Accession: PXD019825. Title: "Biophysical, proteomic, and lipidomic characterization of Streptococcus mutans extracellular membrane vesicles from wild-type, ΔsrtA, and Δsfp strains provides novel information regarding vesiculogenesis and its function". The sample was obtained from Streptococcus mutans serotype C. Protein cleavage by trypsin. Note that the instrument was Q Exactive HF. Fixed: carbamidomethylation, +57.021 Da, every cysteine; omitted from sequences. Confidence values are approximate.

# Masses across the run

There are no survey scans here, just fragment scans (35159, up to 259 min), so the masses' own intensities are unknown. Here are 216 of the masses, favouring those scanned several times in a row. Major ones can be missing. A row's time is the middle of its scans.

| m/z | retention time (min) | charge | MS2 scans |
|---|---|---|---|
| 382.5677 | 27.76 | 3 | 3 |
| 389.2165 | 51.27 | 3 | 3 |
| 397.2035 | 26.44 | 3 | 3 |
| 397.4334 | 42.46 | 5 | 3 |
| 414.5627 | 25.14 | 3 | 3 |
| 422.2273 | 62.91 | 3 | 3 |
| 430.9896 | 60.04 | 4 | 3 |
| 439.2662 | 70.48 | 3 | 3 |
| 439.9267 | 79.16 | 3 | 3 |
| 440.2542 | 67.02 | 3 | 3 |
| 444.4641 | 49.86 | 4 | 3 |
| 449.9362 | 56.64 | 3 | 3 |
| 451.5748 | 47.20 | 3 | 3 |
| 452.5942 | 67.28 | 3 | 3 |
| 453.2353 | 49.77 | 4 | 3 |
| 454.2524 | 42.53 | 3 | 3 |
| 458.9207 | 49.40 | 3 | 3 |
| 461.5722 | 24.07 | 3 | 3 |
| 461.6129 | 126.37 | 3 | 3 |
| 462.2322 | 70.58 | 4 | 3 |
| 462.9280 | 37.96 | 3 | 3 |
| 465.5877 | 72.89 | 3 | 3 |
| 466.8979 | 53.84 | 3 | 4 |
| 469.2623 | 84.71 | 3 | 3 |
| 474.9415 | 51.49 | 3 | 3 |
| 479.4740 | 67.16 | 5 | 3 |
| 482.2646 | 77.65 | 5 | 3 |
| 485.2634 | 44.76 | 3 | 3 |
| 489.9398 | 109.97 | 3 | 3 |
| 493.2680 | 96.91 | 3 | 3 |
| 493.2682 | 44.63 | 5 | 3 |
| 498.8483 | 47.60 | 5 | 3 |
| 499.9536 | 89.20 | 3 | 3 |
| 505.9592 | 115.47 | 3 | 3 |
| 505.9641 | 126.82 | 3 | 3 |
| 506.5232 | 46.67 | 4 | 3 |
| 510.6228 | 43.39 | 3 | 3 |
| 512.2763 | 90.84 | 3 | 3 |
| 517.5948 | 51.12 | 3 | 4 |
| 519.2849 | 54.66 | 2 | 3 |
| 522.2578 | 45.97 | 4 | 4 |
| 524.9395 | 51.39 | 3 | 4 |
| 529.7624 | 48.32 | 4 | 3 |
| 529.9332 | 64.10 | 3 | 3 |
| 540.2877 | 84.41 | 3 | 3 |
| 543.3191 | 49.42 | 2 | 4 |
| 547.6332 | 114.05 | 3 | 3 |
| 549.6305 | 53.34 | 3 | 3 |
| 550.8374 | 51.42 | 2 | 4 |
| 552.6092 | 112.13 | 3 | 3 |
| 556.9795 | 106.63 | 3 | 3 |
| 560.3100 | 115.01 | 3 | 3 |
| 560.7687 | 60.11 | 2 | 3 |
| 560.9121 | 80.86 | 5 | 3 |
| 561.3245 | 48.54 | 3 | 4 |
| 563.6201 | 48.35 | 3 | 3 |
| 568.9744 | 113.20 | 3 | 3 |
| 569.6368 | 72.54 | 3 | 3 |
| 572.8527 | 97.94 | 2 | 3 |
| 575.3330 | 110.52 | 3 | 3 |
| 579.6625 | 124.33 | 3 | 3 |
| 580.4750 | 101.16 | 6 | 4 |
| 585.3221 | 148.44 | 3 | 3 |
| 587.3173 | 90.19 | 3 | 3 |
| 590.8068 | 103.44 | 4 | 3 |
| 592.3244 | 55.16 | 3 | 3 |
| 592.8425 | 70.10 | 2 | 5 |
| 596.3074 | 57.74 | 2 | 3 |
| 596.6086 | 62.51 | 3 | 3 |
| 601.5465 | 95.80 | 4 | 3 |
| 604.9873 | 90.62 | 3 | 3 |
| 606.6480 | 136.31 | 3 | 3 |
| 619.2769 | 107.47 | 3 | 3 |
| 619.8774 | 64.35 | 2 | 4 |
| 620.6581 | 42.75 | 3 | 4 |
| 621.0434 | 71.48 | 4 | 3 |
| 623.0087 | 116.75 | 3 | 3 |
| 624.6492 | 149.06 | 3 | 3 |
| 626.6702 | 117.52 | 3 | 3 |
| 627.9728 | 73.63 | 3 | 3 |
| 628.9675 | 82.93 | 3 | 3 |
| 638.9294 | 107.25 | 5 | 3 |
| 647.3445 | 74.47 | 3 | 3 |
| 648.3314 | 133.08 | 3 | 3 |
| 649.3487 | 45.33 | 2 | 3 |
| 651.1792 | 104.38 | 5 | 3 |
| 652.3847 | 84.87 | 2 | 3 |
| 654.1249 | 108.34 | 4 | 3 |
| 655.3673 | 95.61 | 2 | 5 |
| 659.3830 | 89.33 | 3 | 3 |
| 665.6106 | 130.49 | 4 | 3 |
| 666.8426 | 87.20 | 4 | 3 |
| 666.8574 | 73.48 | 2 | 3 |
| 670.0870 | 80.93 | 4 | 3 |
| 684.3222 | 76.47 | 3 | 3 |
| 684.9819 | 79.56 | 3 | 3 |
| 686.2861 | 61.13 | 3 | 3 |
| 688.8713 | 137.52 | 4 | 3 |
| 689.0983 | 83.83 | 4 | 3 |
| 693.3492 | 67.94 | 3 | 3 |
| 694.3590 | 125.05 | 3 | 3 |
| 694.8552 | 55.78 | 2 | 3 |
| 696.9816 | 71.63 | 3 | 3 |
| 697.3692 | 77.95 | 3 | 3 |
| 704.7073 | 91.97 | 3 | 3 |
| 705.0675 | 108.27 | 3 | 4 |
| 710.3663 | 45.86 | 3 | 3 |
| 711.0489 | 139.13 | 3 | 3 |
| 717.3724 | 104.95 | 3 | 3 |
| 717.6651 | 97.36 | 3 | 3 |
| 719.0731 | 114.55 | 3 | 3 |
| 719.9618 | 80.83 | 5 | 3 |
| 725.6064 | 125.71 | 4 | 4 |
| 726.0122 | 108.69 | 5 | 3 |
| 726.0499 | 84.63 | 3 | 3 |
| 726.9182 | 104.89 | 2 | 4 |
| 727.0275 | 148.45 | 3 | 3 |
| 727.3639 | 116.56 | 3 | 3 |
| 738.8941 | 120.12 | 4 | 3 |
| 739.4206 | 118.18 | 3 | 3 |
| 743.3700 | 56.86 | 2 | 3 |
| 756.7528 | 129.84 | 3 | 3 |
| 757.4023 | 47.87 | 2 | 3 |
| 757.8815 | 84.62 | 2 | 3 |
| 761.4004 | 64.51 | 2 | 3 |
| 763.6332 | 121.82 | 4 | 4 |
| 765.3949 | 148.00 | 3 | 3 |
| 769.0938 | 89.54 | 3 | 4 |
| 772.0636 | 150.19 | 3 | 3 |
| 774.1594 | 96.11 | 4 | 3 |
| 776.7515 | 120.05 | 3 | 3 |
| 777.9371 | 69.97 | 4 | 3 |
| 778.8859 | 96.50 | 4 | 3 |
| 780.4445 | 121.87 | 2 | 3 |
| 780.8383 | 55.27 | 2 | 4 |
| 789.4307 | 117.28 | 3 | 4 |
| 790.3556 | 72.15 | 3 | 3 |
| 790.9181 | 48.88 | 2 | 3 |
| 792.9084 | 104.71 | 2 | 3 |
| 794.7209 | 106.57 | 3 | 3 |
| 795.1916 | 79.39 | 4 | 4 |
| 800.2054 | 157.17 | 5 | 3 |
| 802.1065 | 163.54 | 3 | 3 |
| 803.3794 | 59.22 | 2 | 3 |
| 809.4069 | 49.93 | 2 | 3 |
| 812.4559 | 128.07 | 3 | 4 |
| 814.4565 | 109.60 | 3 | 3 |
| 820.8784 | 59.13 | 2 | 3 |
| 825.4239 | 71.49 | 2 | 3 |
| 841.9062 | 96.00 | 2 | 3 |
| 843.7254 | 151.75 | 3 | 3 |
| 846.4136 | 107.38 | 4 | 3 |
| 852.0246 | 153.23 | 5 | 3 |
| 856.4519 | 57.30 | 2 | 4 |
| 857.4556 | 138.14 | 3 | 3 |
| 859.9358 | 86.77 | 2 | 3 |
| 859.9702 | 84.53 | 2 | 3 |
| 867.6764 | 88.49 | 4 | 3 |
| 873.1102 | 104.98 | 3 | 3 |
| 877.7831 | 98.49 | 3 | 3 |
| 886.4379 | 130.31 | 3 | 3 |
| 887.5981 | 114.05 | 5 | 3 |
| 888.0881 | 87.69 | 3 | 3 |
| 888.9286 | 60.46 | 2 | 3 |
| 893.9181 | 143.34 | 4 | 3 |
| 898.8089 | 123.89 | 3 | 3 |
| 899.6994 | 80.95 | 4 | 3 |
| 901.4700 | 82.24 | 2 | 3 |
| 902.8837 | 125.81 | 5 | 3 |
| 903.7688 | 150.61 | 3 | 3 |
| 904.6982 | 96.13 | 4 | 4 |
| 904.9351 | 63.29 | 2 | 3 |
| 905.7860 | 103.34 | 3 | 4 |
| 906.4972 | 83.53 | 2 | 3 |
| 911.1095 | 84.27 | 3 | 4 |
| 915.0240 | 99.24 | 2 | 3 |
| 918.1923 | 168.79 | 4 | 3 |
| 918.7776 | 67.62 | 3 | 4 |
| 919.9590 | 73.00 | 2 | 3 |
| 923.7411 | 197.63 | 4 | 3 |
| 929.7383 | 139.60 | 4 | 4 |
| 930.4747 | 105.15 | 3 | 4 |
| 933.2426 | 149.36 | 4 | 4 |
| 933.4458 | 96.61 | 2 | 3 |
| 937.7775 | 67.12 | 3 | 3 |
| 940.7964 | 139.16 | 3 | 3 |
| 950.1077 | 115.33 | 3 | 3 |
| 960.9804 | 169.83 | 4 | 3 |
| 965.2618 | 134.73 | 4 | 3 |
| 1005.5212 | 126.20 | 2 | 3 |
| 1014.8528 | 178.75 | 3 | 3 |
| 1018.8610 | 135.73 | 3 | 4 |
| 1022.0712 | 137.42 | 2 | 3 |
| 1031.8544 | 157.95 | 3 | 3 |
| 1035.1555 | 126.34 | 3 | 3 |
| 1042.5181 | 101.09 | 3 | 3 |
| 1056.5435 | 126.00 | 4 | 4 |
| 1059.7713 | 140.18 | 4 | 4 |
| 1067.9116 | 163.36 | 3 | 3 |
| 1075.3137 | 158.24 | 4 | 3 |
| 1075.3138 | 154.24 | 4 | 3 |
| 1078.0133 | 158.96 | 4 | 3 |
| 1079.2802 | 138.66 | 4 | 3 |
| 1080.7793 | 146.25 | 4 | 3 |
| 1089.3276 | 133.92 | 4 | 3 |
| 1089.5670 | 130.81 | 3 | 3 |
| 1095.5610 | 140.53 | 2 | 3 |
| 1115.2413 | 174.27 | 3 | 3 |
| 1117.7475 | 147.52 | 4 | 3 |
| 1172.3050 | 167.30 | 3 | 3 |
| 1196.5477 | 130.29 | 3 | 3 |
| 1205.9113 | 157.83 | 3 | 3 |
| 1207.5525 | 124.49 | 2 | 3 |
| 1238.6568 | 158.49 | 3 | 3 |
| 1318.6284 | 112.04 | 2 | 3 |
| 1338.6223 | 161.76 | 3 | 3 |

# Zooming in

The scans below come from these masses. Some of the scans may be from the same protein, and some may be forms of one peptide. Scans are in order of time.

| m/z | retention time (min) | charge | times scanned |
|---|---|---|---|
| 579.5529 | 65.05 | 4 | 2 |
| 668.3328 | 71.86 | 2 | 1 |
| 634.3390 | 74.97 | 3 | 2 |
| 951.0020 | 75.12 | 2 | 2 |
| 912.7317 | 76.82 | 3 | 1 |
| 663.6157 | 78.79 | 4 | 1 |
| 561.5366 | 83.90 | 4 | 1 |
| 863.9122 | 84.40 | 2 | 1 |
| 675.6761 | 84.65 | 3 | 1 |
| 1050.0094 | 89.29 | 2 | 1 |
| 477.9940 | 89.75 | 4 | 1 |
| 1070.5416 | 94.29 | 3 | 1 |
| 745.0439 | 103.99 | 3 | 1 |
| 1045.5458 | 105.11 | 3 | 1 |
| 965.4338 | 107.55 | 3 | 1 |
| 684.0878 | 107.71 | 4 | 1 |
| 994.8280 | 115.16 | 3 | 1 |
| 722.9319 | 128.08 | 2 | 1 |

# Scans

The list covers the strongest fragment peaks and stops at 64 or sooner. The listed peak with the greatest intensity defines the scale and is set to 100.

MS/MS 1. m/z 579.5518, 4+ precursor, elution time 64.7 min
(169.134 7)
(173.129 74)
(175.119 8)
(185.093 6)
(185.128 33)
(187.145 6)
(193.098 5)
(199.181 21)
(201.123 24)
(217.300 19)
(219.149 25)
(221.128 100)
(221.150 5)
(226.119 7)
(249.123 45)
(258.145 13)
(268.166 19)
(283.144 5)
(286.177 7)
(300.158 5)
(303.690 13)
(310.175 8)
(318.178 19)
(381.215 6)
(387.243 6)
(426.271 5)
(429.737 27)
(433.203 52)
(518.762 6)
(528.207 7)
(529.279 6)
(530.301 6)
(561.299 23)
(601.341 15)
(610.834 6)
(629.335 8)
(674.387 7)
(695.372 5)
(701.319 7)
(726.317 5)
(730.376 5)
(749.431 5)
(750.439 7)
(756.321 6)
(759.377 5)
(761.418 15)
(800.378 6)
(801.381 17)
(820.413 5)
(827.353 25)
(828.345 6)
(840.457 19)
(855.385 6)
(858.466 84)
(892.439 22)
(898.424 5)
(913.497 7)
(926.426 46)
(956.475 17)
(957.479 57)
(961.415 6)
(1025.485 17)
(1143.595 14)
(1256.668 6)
Labelled peaks:
m/z 318.178: y3 +GNK
m/z 433.203: y4 +N(deam)
m/z 561.299: y5 +K
m/z 674.387: y6 +I
m/z 761.418: y7 +S
m/z 381.215: y7^2
m/z 858.466: y8 +P
m/z 429.737: y8^2
m/z 1143.595: y11 +DAV
m/z 1256.668: y12 +I
m/z 892.439: y17^2
m/z 185.128: b2 +AL
m/z 286.177: b3 +T
m/z 840.457: y8-H2O
m/z 268.166: b3-H2O
m/z 730.376: b7-H2O
m/z 300.158: int IDA
m/z 426.271: int PSIK
Sequence: ALTFVTDSSHIDAVPSIKN(deam)GNK (95%)

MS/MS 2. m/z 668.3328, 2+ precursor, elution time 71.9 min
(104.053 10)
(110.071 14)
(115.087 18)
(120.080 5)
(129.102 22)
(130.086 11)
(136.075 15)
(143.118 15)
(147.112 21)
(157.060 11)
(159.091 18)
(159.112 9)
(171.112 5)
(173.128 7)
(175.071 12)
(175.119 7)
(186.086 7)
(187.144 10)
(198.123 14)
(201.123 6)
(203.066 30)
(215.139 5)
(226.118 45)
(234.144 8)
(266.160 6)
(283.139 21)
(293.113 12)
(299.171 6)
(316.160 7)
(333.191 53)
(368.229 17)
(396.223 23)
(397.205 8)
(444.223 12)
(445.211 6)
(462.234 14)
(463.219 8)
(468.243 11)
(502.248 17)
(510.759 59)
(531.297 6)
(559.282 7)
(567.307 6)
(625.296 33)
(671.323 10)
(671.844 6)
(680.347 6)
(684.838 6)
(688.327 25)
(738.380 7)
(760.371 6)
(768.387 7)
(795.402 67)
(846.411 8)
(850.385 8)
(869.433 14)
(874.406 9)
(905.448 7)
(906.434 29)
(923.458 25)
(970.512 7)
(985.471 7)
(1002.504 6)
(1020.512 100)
Labelled peaks:
m/z 147.112: y1 +K
m/z 333.191: y2 +W
m/z 462.234: y3 +E
m/z 625.296: y4 +Y
m/z 738.380: y5 +I
m/z 795.402: y6 +G
m/z 923.458: y7 +Q
m/z 1020.512: y8 +P
m/z 510.759: y8^2
m/z 567.307: y9^2 +I
m/z 203.066: b2 +SD
m/z 129.102: y1-H2O
m/z 130.086: y1-NH3
m/z 444.223: y3-H2O
m/z 445.211: y3-NH3
m/z 905.448: y7-H2O
m/z 906.434: y7-NH3
m/z 1002.504: y8-H2O
m/z 502.248: y8-NH3^2
m/z 175.071: a2
m/z 143.118: int GI-CO
m/z 171.112: int GI
m/z 186.086: int QG
m/z 198.123: int PQ-CO
m/z 226.118: int PQ
m/z 283.139: int PQG
m/z 293.113: int YE
m/z 299.171: int QGI
m/z 396.223: int IPQG
m/z 463.219: int GIYE
m/z 559.282: int PQGIY
m/z 688.327: int PQGIYE
m/z 136.075: immonium Y
m/z 159.091: immonium W
Sequence: SDIPQGIYEWK (99%)

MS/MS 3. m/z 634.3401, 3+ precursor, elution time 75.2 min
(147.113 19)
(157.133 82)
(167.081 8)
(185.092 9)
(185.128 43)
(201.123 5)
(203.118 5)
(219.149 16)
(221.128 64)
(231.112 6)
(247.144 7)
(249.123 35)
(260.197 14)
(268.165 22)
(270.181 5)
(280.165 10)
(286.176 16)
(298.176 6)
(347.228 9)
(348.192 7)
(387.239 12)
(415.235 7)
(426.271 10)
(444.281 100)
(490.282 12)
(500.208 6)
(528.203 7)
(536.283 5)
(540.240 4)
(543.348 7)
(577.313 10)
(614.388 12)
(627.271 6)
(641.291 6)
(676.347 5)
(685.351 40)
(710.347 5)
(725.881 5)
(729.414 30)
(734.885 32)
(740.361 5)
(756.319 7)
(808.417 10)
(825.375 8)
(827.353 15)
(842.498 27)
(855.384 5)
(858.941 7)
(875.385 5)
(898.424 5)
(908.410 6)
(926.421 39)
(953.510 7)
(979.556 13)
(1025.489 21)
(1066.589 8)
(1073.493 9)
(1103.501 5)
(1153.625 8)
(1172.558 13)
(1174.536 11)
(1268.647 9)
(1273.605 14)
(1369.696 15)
Relative to scan 1, this peptide measures about 414.18 Da lighter. Recurring here: that scan's b2 and b3. Moved by the same mass, divided by the ion's charge: that scan's y8 to 444.281 (y4 here), y11 to 729.414 (y7 here), y12 to 842.498 (y8 here), y17^2 to 685.351 (y13^2 here).
Labelled peaks:
m/z 147.113: y1 +K
m/z 260.197: y2 +I
m/z 347.228: y3 +S
m/z 444.281: y4 +P
m/z 543.348: y5 +V
m/z 614.388: y6 +A
m/z 729.414: y7 +D
m/z 842.498: y8 +I
m/z 979.556: y9 +H
m/z 490.282: y9^2
m/z 1066.589: y10 +S
m/z 1153.625: y11 +S
m/z 577.313: y11^2
m/z 1268.647: y12 +D
m/z 1369.696: y13 +T
m/z 685.351: y13^2
m/z 734.885: y14^2 +V
m/z 808.417: y15^2 +F
m/z 858.941: y16^2 +T
m/z 185.128: b2 +AL
m/z 286.176: b3 +T
m/z 426.271: y4-H2O
m/z 676.347: y13-H2O^2
m/z 725.881: y14-H2O^2
m/z 268.165: b3-H2O
m/z 415.235: b4-H2O
m/z 157.133: a2
m/z 167.081: int PS-H2O
m/z 185.092: int PS
m/z 201.123: int VT
m/z 219.149: int FV-CO
m/z 221.128: int TF-CO
m/z 231.112: int TF-H2O
m/z 247.144: int FV
m/z 249.123: int TF
m/z 280.165: int PSI-H2O
m/z 298.176: int PSI
m/z 348.192: int TFV
Sequence: ALTFVTDSSHIDAVPSIK (99%)

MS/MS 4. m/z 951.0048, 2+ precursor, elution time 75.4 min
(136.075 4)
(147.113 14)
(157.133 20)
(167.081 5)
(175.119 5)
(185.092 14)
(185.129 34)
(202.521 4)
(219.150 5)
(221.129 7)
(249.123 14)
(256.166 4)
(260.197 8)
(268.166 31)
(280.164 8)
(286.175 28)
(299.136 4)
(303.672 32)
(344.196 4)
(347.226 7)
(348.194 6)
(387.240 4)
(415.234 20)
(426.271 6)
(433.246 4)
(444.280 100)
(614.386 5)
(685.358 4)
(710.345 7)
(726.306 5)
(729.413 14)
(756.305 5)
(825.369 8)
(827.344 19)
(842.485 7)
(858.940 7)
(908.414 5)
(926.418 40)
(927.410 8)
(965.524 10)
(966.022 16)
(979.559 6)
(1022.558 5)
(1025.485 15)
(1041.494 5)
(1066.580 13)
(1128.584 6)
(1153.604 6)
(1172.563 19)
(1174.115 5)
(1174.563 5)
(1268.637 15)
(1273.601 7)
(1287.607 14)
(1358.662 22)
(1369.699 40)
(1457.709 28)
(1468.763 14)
The same neutral mass as scan 3, at another charge and at about the same time. Recurring here: scan 3's y8, y9, y10, y11, y12, y13, y13^2 and y16^2.
Labelled peaks:
m/z 147.113: y1 +K
m/z 260.197: y2 +I
m/z 347.226: y3 +S
m/z 444.280: y4 +P
m/z 614.386: y6 +AV
m/z 729.413: y7 +D
m/z 842.485: y8 +I
m/z 979.559: y9 +H
m/z 1066.580: y10 +S
m/z 1153.604: y11 +S
m/z 1268.637: y12 +D
m/z 1369.699: y13 +T
m/z 685.358: y13^2
m/z 1468.763: y14 +V
m/z 858.940: y16^2 +TF
m/z 185.129: b2 +AL
m/z 286.175: b3 +T
m/z 433.246: b4 +F
m/z 1287.607: b12
m/z 1358.662: b13 +A
m/z 1457.709: b14 +V
m/z 426.271: y4-H2O
m/z 268.166: b3-H2O
m/z 415.234: b4-H2O
m/z 1041.494: b10-H2O
m/z 157.133: a2
m/z 167.081: int PS-H2O
m/z 185.092: int PS
m/z 221.129: int TF-CO
m/z 249.123: int TF
m/z 348.194: int TFV
Sequence: ALTFVTDSSHIDAVPSIK (99%)

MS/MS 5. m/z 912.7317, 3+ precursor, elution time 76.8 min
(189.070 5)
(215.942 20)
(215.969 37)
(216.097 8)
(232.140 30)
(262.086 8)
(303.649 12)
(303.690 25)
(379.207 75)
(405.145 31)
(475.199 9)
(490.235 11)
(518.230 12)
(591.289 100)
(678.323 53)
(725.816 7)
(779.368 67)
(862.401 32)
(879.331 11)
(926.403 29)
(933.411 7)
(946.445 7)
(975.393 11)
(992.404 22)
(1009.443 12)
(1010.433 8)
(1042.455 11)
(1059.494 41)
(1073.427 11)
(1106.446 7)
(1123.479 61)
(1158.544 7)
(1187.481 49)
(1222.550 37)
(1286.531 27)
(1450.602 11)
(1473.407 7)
Labelled peaks:
m/z 232.140: y2 +GR
m/z 379.207: y3 +F
m/z 591.289: y5 +PD
m/z 678.323: y6 +S
m/z 779.368: y7 +T
m/z 926.403: y8 +M(ox)
m/z 1073.427: y9 +M(ox)
m/z 1187.481: y10 +N
m/z 1286.531: y11 +V
m/z 189.070: b2 +MG
m/z 405.145: b4 +TD
m/z 518.230: b5 +I
m/z 879.331: b8 +SCN
m/z 992.404: b9 +L
m/z 862.401: y8-CH4SO
m/z 1009.443: y9-CH4SO
m/z 1123.479: y10-CH4SO
m/z 1222.550: y11-CH4SO
m/z 975.393: b9-NH3
m/z 490.235: a5
m/z 216.097: int TN
m/z 262.086: int NM(ox)
m/z 475.199: int ISCN
Sequence: MGTDISCNLGSTNVVNM(ox)M(ox)TSPDFGR (99%)

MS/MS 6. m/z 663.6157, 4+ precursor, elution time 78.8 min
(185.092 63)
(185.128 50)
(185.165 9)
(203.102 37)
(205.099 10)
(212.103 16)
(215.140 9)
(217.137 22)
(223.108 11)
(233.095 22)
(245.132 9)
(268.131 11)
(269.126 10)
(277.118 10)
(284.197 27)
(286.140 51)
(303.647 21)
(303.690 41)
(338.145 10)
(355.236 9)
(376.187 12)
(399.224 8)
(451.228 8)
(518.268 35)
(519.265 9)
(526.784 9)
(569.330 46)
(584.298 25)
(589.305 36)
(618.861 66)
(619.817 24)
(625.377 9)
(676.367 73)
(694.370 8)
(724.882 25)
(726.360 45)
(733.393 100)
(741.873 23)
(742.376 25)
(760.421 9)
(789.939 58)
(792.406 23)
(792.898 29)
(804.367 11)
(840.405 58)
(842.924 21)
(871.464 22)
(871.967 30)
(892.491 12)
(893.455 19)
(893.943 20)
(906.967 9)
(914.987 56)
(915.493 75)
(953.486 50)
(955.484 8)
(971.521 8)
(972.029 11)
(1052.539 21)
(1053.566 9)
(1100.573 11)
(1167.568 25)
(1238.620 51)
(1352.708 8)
Labelled peaks:
m/z 569.330: y10^2
m/z 618.861: y11^2 +V
m/z 676.367: y12^2 +D
m/z 733.393: y13^2 +N
m/z 789.939: y14^2 +I
m/z 871.464: y15^2 +Y
m/z 914.987: y16^2 +S
m/z 971.521: y17^2 +I
m/z 1100.573: y20^2 +NGS
m/z 185.128: b2 +LA
m/z 284.197: b3 +V
m/z 355.236: b4 +A
m/z 625.377: y5-NH3
m/z 724.882: y13-NH3^2
m/z 892.491: b10-H2O
m/z 269.126: int PNG
m/z 871.967: y15^2+i
m/z 915.493: y16^2+i
m/z 972.029: y17^2+i
Sequence: LAVAPNGSISYINDVSASIHPITRR (90%)
Another precursor seems to contribute: TTTTTMIADVLNHAGQSAR, charge 3, m/z 663.33; its peaks: b2 203.102, y5 518.268, y6 589.305, y7 726.360, y8 840.405, y9 953.486, y12 1238.620

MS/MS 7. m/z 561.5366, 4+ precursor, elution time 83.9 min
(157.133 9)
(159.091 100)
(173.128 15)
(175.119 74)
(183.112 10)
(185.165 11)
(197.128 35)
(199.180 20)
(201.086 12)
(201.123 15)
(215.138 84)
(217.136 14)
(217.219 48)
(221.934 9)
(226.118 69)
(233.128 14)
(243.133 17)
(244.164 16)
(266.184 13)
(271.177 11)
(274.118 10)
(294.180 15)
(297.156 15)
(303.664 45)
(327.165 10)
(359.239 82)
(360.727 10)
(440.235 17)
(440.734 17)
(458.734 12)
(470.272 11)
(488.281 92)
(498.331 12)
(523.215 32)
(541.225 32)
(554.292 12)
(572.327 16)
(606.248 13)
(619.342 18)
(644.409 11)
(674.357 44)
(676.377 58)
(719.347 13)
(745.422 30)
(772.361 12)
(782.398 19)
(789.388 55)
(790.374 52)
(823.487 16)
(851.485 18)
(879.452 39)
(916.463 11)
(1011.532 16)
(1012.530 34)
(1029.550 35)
Labelled peaks:
m/z 175.119: y1 +R
m/z 359.239: y3 +AL
m/z 488.281: y4 +E
m/z 674.357: y5 +W
m/z 789.388: y6 +D
m/z 243.133: b2 +EL
m/z 916.463: b7
m/z 458.734: b7^2
m/z 1029.550: b8 +I
m/z 271.177: y2-NH3
m/z 470.272: y4-H2O
m/z 772.361: y6-NH3
m/z 1011.532: b8-H2O
m/z 1012.530: b8-NH3
m/z 215.138: a2
m/z 201.086: int AE
m/z 226.118: int PQ
m/z 297.156: int PQA
m/z 541.225: int PQAED
m/z 159.091: immonium W
Sequence: ELFKNHFIPQAEDWEALR (90%)

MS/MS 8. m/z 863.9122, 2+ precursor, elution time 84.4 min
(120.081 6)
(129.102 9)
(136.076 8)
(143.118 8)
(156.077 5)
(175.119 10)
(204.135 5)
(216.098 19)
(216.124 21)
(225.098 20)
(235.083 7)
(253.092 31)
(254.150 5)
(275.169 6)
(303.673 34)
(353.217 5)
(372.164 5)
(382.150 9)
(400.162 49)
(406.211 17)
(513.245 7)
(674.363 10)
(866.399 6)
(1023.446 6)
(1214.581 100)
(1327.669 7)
Against scan 7, this peptide measures about 516.31 Da lighter. Recurring here: scan 7's y1 and y5. Moved by the same mass: scan 7's b7 to 400.162 (b3 here), b8 to 513.245 (b4 here).
Labelled peaks:
m/z 175.119: y1 +R
m/z 674.363: y5
m/z 1214.581: y10
m/z 1327.669: y11 +I
m/z 253.092: b2 +N(deam)H
m/z 400.162: b3 +F
m/z 513.245: b4 +I
m/z 235.083: b2-H2O
m/z 382.150: b3-H2O
m/z 225.098: a2
m/z 372.164: a3
m/z 120.081: immonium F
Sequence: N(deam)HFIPQAEDWEALR (90%)

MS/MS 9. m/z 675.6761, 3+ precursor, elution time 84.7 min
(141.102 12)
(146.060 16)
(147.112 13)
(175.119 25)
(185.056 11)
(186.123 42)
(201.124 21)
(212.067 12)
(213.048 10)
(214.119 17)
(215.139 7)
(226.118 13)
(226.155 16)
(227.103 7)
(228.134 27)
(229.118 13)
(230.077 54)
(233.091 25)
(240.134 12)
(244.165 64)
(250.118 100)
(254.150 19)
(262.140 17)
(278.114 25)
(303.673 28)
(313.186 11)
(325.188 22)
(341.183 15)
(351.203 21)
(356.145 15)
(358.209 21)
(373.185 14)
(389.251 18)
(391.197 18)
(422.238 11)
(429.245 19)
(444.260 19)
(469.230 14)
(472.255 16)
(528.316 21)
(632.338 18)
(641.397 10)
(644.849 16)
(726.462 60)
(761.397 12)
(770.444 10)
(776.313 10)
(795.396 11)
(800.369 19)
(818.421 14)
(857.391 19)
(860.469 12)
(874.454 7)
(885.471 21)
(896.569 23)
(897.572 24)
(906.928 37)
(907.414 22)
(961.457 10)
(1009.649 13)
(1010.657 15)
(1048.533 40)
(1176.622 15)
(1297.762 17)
Labelled peaks:
m/z 147.112: y1 +K
m/z 244.165: y2 +P
m/z 358.209: y3 +N
m/z 429.245: y4 +A
m/z 528.316: y5 +V
m/z 641.397: y6 +L
m/z 770.444: y7 +E
m/z 885.471: y8 +D
m/z 1048.533: y9 +Y
m/z 1176.622: y10 +K
m/z 874.454: y15^2
m/z 278.114: b2 +NY
m/z 391.197: b3 +L
m/z 226.155: y2-H2O
m/z 341.183: y3-NH3
m/z 373.185: b3-H2O
m/z 250.118: a2
Sequence: NYLDITEKYDELVANPK (99%)

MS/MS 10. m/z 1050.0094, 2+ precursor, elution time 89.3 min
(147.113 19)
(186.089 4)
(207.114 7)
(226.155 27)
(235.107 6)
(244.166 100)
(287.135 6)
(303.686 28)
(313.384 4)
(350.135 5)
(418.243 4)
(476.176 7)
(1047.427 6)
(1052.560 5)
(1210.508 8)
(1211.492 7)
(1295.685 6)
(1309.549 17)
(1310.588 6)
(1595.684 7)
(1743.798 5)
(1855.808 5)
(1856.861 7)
Labelled peaks:
m/z 147.113: y1 +K
m/z 244.166: y2 +P
m/z 1052.560: y9
m/z 1295.685: y11 +DK
m/z 235.107: b2 +YA
m/z 350.135: b3 +D
m/z 1047.427: b9
m/z 1210.508: b10 +Y
m/z 1309.549: b11 +V
m/z 1595.684: b14 +TGQ
m/z 1855.808: b16 +FI
m/z 226.155: y2-H2O
m/z 476.176: b5-H2O
m/z 207.114: a2
m/z 287.135: int TGQ
Sequence: YADGSYFDKYVTGQFIPK (99%)

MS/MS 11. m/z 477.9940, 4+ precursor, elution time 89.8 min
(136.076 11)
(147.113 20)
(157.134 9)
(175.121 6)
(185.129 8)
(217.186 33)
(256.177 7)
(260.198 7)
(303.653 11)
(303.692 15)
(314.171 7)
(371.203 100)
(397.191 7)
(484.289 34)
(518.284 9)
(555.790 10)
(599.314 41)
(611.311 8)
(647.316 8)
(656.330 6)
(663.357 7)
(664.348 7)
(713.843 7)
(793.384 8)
Labelled peaks: none
Sequence: no confident match

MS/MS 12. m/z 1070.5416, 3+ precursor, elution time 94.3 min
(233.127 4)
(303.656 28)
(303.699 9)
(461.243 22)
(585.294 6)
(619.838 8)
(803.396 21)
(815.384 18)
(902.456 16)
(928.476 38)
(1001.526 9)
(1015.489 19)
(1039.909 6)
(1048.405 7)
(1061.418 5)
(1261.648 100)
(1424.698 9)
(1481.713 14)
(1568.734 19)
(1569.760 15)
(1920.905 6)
Labelled peaks:
m/z 461.243: y4
m/z 803.396: y7 +NID
m/z 902.456: y8 +V
m/z 1001.526: y9 +V
m/z 1261.648: y11 +PY
m/z 1424.698: y12 +Y
m/z 1481.713: y13 +G
m/z 1568.734: y14 +S
m/z 1569.760: y27^2
m/z 585.294: b5
m/z 815.384: b7 +TE
m/z 928.476: b8 +I
m/z 1015.489: b9 +S
m/z 619.838: b11-H2O^2
Sequence: ARDLETEISKLQQESGYPYVVNIDTANR (90%)

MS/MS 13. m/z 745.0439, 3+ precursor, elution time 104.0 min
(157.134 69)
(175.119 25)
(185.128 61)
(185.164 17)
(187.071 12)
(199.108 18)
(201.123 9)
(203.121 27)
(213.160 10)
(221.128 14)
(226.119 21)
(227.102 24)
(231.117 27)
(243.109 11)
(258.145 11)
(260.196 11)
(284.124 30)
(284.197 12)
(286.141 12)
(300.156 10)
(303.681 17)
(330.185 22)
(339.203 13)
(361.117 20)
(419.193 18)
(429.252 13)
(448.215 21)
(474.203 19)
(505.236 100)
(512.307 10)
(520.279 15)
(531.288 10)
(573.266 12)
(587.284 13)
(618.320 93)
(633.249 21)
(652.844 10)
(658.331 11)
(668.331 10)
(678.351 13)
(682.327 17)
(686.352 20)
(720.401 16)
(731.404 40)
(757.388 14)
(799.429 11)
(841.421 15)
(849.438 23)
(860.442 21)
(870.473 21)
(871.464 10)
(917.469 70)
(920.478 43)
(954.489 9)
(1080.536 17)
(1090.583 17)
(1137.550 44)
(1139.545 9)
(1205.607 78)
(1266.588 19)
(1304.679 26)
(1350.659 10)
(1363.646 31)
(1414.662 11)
Labelled peaks: none
Sequence: no confident match
Several fragments fit a peptide of similar m/z: AIVDGLAESIMELK, charge 2, m/z 744.90; its peaks: b2 185.128, y2 260.196, b3 284.197, y4 520.279, y6 720.401, y7 849.438, y8 920.478, y10 1090.583, y11 1205.607, y12 1304.679

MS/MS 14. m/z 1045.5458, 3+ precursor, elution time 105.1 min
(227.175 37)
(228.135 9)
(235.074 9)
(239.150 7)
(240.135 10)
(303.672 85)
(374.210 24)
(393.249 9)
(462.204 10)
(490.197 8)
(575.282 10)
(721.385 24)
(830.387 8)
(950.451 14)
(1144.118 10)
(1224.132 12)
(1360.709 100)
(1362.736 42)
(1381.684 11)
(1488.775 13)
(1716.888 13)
Labelled peaks:
m/z 393.249: y3 +FVK
m/z 721.385: y6 +AQE
m/z 950.451: y8 +ND
m/z 1360.709: y12
m/z 227.175: b2 +II
m/z 374.210: b3 +M(ox)
m/z 575.282: b5 +SN
m/z 830.387: b7-H2O
m/z 228.135: int NL
m/z 235.074: int M(ox)S
m/z 462.204: int IM(ox)SN
m/z 490.197: int LCSE
Sequence: IIM(ox)SNLCSEILQVQKPSLINDAQEFVK at M+1 (40%); or IIM(ox)SNLCSEILQVQ(deam)KPSLINDAQEFVK (35%); or IIM(ox)SNLCSEILQ(deam)VQKPSLINDAQEFVK (10%); or something else (15%)

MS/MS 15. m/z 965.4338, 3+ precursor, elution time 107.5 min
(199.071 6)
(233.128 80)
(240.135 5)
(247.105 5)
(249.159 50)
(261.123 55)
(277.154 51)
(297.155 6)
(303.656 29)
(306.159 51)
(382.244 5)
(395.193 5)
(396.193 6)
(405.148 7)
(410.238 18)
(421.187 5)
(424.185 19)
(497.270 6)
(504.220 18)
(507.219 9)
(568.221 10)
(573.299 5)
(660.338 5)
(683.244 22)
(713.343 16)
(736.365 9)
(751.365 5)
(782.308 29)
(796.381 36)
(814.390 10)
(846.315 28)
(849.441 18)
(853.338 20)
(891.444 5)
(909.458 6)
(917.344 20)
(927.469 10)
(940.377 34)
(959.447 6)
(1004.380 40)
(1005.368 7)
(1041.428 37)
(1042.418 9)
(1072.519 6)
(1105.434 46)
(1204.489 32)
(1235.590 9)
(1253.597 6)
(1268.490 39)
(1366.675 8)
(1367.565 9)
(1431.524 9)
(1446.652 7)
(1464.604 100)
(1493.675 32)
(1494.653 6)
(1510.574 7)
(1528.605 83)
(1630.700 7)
Labelled peaks:
m/z 306.159: y2 +MR
m/z 421.187: y3 +D
m/z 568.221: y4 +M(ox)
m/z 683.244: y5 +D
m/z 846.315: y6 +Y
m/z 917.344: y7 +A
m/z 1004.380: y8 +S
m/z 1105.434: y9 +T
m/z 1268.490: y10 +Y
m/z 1528.605: y12 +PY
m/z 277.154: b2 +IY
m/z 736.365: b7
m/z 849.441: b8 +L
m/z 1253.597: b12
m/z 1366.675: b13 +I
m/z 504.220: y4-CH4SO
m/z 782.308: y6-CH4SO
m/z 940.377: y8-CH4SO
m/z 1041.428: y9-CH4SO
m/z 1204.489: y10-CH4SO
m/z 1464.604: y12-CH4SO
m/z 1510.574: y12-H2O
m/z 1235.590: b12-H2O
m/z 249.159: a2
m/z 959.447: p-H2O^3
m/z 233.128: int YP-CO
m/z 240.135: int PAA
m/z 261.123: int YP
m/z 297.155: int PAAG
m/z 410.238: int PAAGL
m/z 424.185: int YYP
m/z 497.270: int PAAGLS
Sequence: IYYPAAGLSTDTIPYYTSAYDM(ox)DMR (98%)

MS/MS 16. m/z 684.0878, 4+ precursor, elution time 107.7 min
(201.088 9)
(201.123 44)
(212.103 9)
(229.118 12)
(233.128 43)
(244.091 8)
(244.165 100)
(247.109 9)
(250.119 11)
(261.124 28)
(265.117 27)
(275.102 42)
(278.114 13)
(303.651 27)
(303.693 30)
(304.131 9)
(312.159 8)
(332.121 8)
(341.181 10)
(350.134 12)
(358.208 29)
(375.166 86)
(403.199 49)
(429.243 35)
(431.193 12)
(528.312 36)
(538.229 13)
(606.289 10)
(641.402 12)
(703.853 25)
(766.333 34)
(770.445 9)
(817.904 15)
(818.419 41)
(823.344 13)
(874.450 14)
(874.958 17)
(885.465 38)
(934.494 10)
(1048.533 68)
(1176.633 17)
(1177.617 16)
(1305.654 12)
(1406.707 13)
Compared with scan 9, the neutral mass is about 708.32 Da heavier. The peaks in common include scan 9's y4, y5, y6, y7, y8, y9, y10 and y15^2.
Labelled peaks:
m/z 244.165: y2 +PK
m/z 358.208: y3 +N
m/z 429.243: y4 +A
m/z 528.312: y5 +V
m/z 641.402: y6 +L
m/z 770.445: y7 +E
m/z 885.465: y8 +D
m/z 1048.533: y9 +Y
m/z 1176.633: y10 +K
m/z 1305.654: y11 +E
m/z 1406.707: y12 +T
m/z 703.853: y12^2
m/z 817.904: y14^2 +DI
m/z 874.450: y15^2 +L
m/z 350.134: b3 +EYG
m/z 341.181: y3-NH3
m/z 275.102: b2-H2O
m/z 332.121: b3-H2O
m/z 431.193: b4-H2O
m/z 265.117: a2
m/z 201.123: int LD-CO
m/z 212.103: int NP
m/z 229.118: int LD
m/z 233.128: int PY-CO
m/z 250.119: int YN-CO
m/z 261.124: int PY
m/z 278.114: int YN
m/z 375.166: int PYN
m/z 538.229: int PYNY
m/z 874.958: y15^2+i
Sequence: EYGVPYNYLDITEKYDELVANPK (99%)

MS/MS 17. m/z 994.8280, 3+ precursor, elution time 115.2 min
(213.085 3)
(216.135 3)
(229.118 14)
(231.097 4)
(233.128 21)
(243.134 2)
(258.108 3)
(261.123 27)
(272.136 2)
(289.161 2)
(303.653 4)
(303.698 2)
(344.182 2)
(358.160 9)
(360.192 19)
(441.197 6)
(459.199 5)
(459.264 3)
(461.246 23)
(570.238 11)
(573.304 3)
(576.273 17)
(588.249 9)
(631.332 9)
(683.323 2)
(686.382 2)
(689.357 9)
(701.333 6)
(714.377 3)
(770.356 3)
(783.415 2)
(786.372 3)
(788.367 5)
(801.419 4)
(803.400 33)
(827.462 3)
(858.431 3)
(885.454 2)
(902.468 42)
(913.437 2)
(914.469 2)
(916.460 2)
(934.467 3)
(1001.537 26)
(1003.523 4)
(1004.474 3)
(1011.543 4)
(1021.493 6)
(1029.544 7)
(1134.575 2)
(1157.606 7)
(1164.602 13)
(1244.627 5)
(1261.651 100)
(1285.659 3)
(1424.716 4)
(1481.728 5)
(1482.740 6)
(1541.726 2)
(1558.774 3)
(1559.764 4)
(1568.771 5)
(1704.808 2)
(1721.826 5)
Compared with scan 12, this peptide measures about 227.14 Da lighter. Shared peaks include scan 12's y4, y7, y8, y9, y11, y12 and y13. Moved by the same mass: scan 12's b5 to 358.160 (b3 here), b7 to 588.249 (b5 here), b8 to 701.333 (b6 here), b9 to 788.367 (b7 here).
Labelled peaks:
m/z 289.161: y2 +NR
m/z 461.246: y4 +TA
m/z 576.273: y5 +D
m/z 689.357: y6 +I
m/z 803.400: y7 +N
m/z 902.468: y8 +V
m/z 1001.537: y9 +V
m/z 1164.602: y10 +Y
m/z 1261.651: y11 +P
m/z 631.332: y11^2
m/z 1424.716: y12 +Y
m/z 1481.728: y13 +G
m/z 1568.771: y14 +S
m/z 913.437: y16^2 +QE
m/z 229.118: b2 +DL
m/z 358.160: b3 +E
m/z 588.249: b5 +TE
m/z 701.333: b6 +I
m/z 788.367: b7 +S
m/z 916.460: b8 +K
m/z 1029.544: b9 +L
m/z 1157.606: b10 +Q
m/z 1285.659: b11 +Q
m/z 1721.826: b15
m/z 272.136: y2-NH3
m/z 786.372: y7-NH3
m/z 1244.627: y11-NH3
m/z 441.197: b4-H2O
m/z 570.238: b5-H2O
m/z 683.323: b6-H2O
m/z 770.356: b7-H2O
m/z 1011.543: b9-H2O
m/z 1541.726: b14-NH3
m/z 1704.808: b15-NH3
m/z 213.085: int ET-H2O
m/z 216.135: int SK
m/z 231.097: int ET
m/z 233.128: int YP-CO
m/z 243.134: int LE
m/z 258.108: int QE
m/z 261.123: int YP
m/z 344.182: int LET
m/z 360.192: int PYV
m/z 573.304: int PYVVN
m/z 686.382: int PYVVNI
m/z 1482.740: y13+i
Sequence: DLETEISKLQQESGYPYVVNIDTANR (99%)

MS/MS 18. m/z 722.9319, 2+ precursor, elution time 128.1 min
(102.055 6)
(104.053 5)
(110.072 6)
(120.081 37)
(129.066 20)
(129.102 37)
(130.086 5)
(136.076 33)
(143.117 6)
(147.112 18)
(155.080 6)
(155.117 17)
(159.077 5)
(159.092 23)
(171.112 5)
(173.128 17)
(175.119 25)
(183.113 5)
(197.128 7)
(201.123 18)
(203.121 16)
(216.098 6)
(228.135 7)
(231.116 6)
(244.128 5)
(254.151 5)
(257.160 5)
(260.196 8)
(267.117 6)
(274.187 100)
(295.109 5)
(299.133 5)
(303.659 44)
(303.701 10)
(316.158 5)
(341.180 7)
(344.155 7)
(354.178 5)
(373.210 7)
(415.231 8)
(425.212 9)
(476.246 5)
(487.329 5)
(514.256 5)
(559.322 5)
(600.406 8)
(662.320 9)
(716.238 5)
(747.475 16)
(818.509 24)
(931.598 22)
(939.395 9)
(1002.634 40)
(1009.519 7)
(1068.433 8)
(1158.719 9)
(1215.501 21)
Labelled peaks:
m/z 147.112: y1 +K
m/z 260.196: y2 +L
m/z 487.329: y4 +NL
m/z 600.406: y5 +L
m/z 747.475: y6 +F
m/z 818.509: y7 +A
m/z 931.598: y8 +L
m/z 1002.634: y9 +A
m/z 1158.719: y11 +GV
m/z 129.066: b2 +AG
m/z 344.155: b5 +ASG
m/z 514.256: b7 +VA
m/z 129.102: y1-H2O
m/z 130.086: y1-NH3
m/z 425.212: b6-H2O
m/z 316.158: a5
m/z 216.098: int GAS
m/z 228.135: int GVA
m/z 244.128: int SGV
m/z 120.081: immonium F
Sequence: AGASGVALAFLNLLK (99%)

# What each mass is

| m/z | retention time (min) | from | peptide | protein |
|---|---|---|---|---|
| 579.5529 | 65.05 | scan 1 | ALTFVTDSSHIDAVPSIKN(deam)GNK | Ribonucleoside-diphosphate reductase (Q8DV42) |
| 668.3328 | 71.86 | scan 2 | SDIPQGIYEWK | Ribonucleoside-diphosphate reductase (Q8DV42) |
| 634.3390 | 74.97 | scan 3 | ALTFVTDSSHIDAVPSIK | Ribonucleoside-diphosphate reductase (Q8DV42) |
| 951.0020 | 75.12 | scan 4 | ALTFVTDSSHIDAVPSIK | Ribonucleoside-diphosphate reductase (Q8DV42) |
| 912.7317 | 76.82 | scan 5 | MGTDISCNLGSTNVVNM(ox)M(ox)TSPDFGR | Ribonucleoside-diphosphate reductase (Q8DV42) |
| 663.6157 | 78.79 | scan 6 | LAVAPNGSISYINDVSASIHPITRR | Ribonucleoside-diphosphate reductase (Q8DV42) |
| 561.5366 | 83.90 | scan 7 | ELFKNHFIPQAEDWEALR | Ribonucleoside-diphosphate reductase (Q8DV42) |
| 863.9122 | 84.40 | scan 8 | N(deam)HFIPQAEDWEALR | Ribonucleoside-diphosphate reductase (Q8DV42) |
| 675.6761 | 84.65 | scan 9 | NYLDITEKYDELVANPK | Ribonucleoside-diphosphate reductase (Q8DV42) |
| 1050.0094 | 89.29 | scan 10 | YADGSYFDKYVTGQFIPK | Ribonucleoside-diphosphate reductase (Q8DV42) |
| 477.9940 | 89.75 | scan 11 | unknown | - |
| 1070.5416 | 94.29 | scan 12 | ARDLETEISKLQQESGYPYVVNIDTANR | Ribonucleoside-diphosphate reductase (Q8DV42) |
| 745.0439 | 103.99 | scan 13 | unknown | - |
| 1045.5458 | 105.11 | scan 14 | IIM(ox)SNLCSEILQVQKPSLINDAQEFVK at M+1 (modification uncertain) | Ribonucleoside-diphosphate reductase (Q8DV42) |
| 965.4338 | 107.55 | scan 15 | IYYPAAGLSTDTIPYYTSAYDM(ox)DMR | Ribonucleoside-diphosphate reductase (Q8DV42) |
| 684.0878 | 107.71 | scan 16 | EYGVPYNYLDITEKYDELVANPK | Ribonucleoside-diphosphate reductase (Q8DV42) |
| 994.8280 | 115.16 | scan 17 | DLETEISKLQQESGYPYVVNIDTANR | Ribonucleoside-diphosphate reductase (Q8DV42) |
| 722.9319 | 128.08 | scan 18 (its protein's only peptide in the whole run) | AGASGVALAFLNLLK | Zinc-binding dehydrogenase (A0AAX1K3X7) (rests on one peptide) |

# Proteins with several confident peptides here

- Scans 1, 2, 3, 4, 5, 6, 7, 8, 9, 10, 12, 14, 15, 16 and 17: 14 peptides of Ribonucleoside-diphosphate reductase (SMU_668c, Q8DV42). These scans cover residues 311-333, 341-368, 376-427, 435-456, 522-539, 545-562, 576-600, 612-636 and 661-671 of its 719 residues.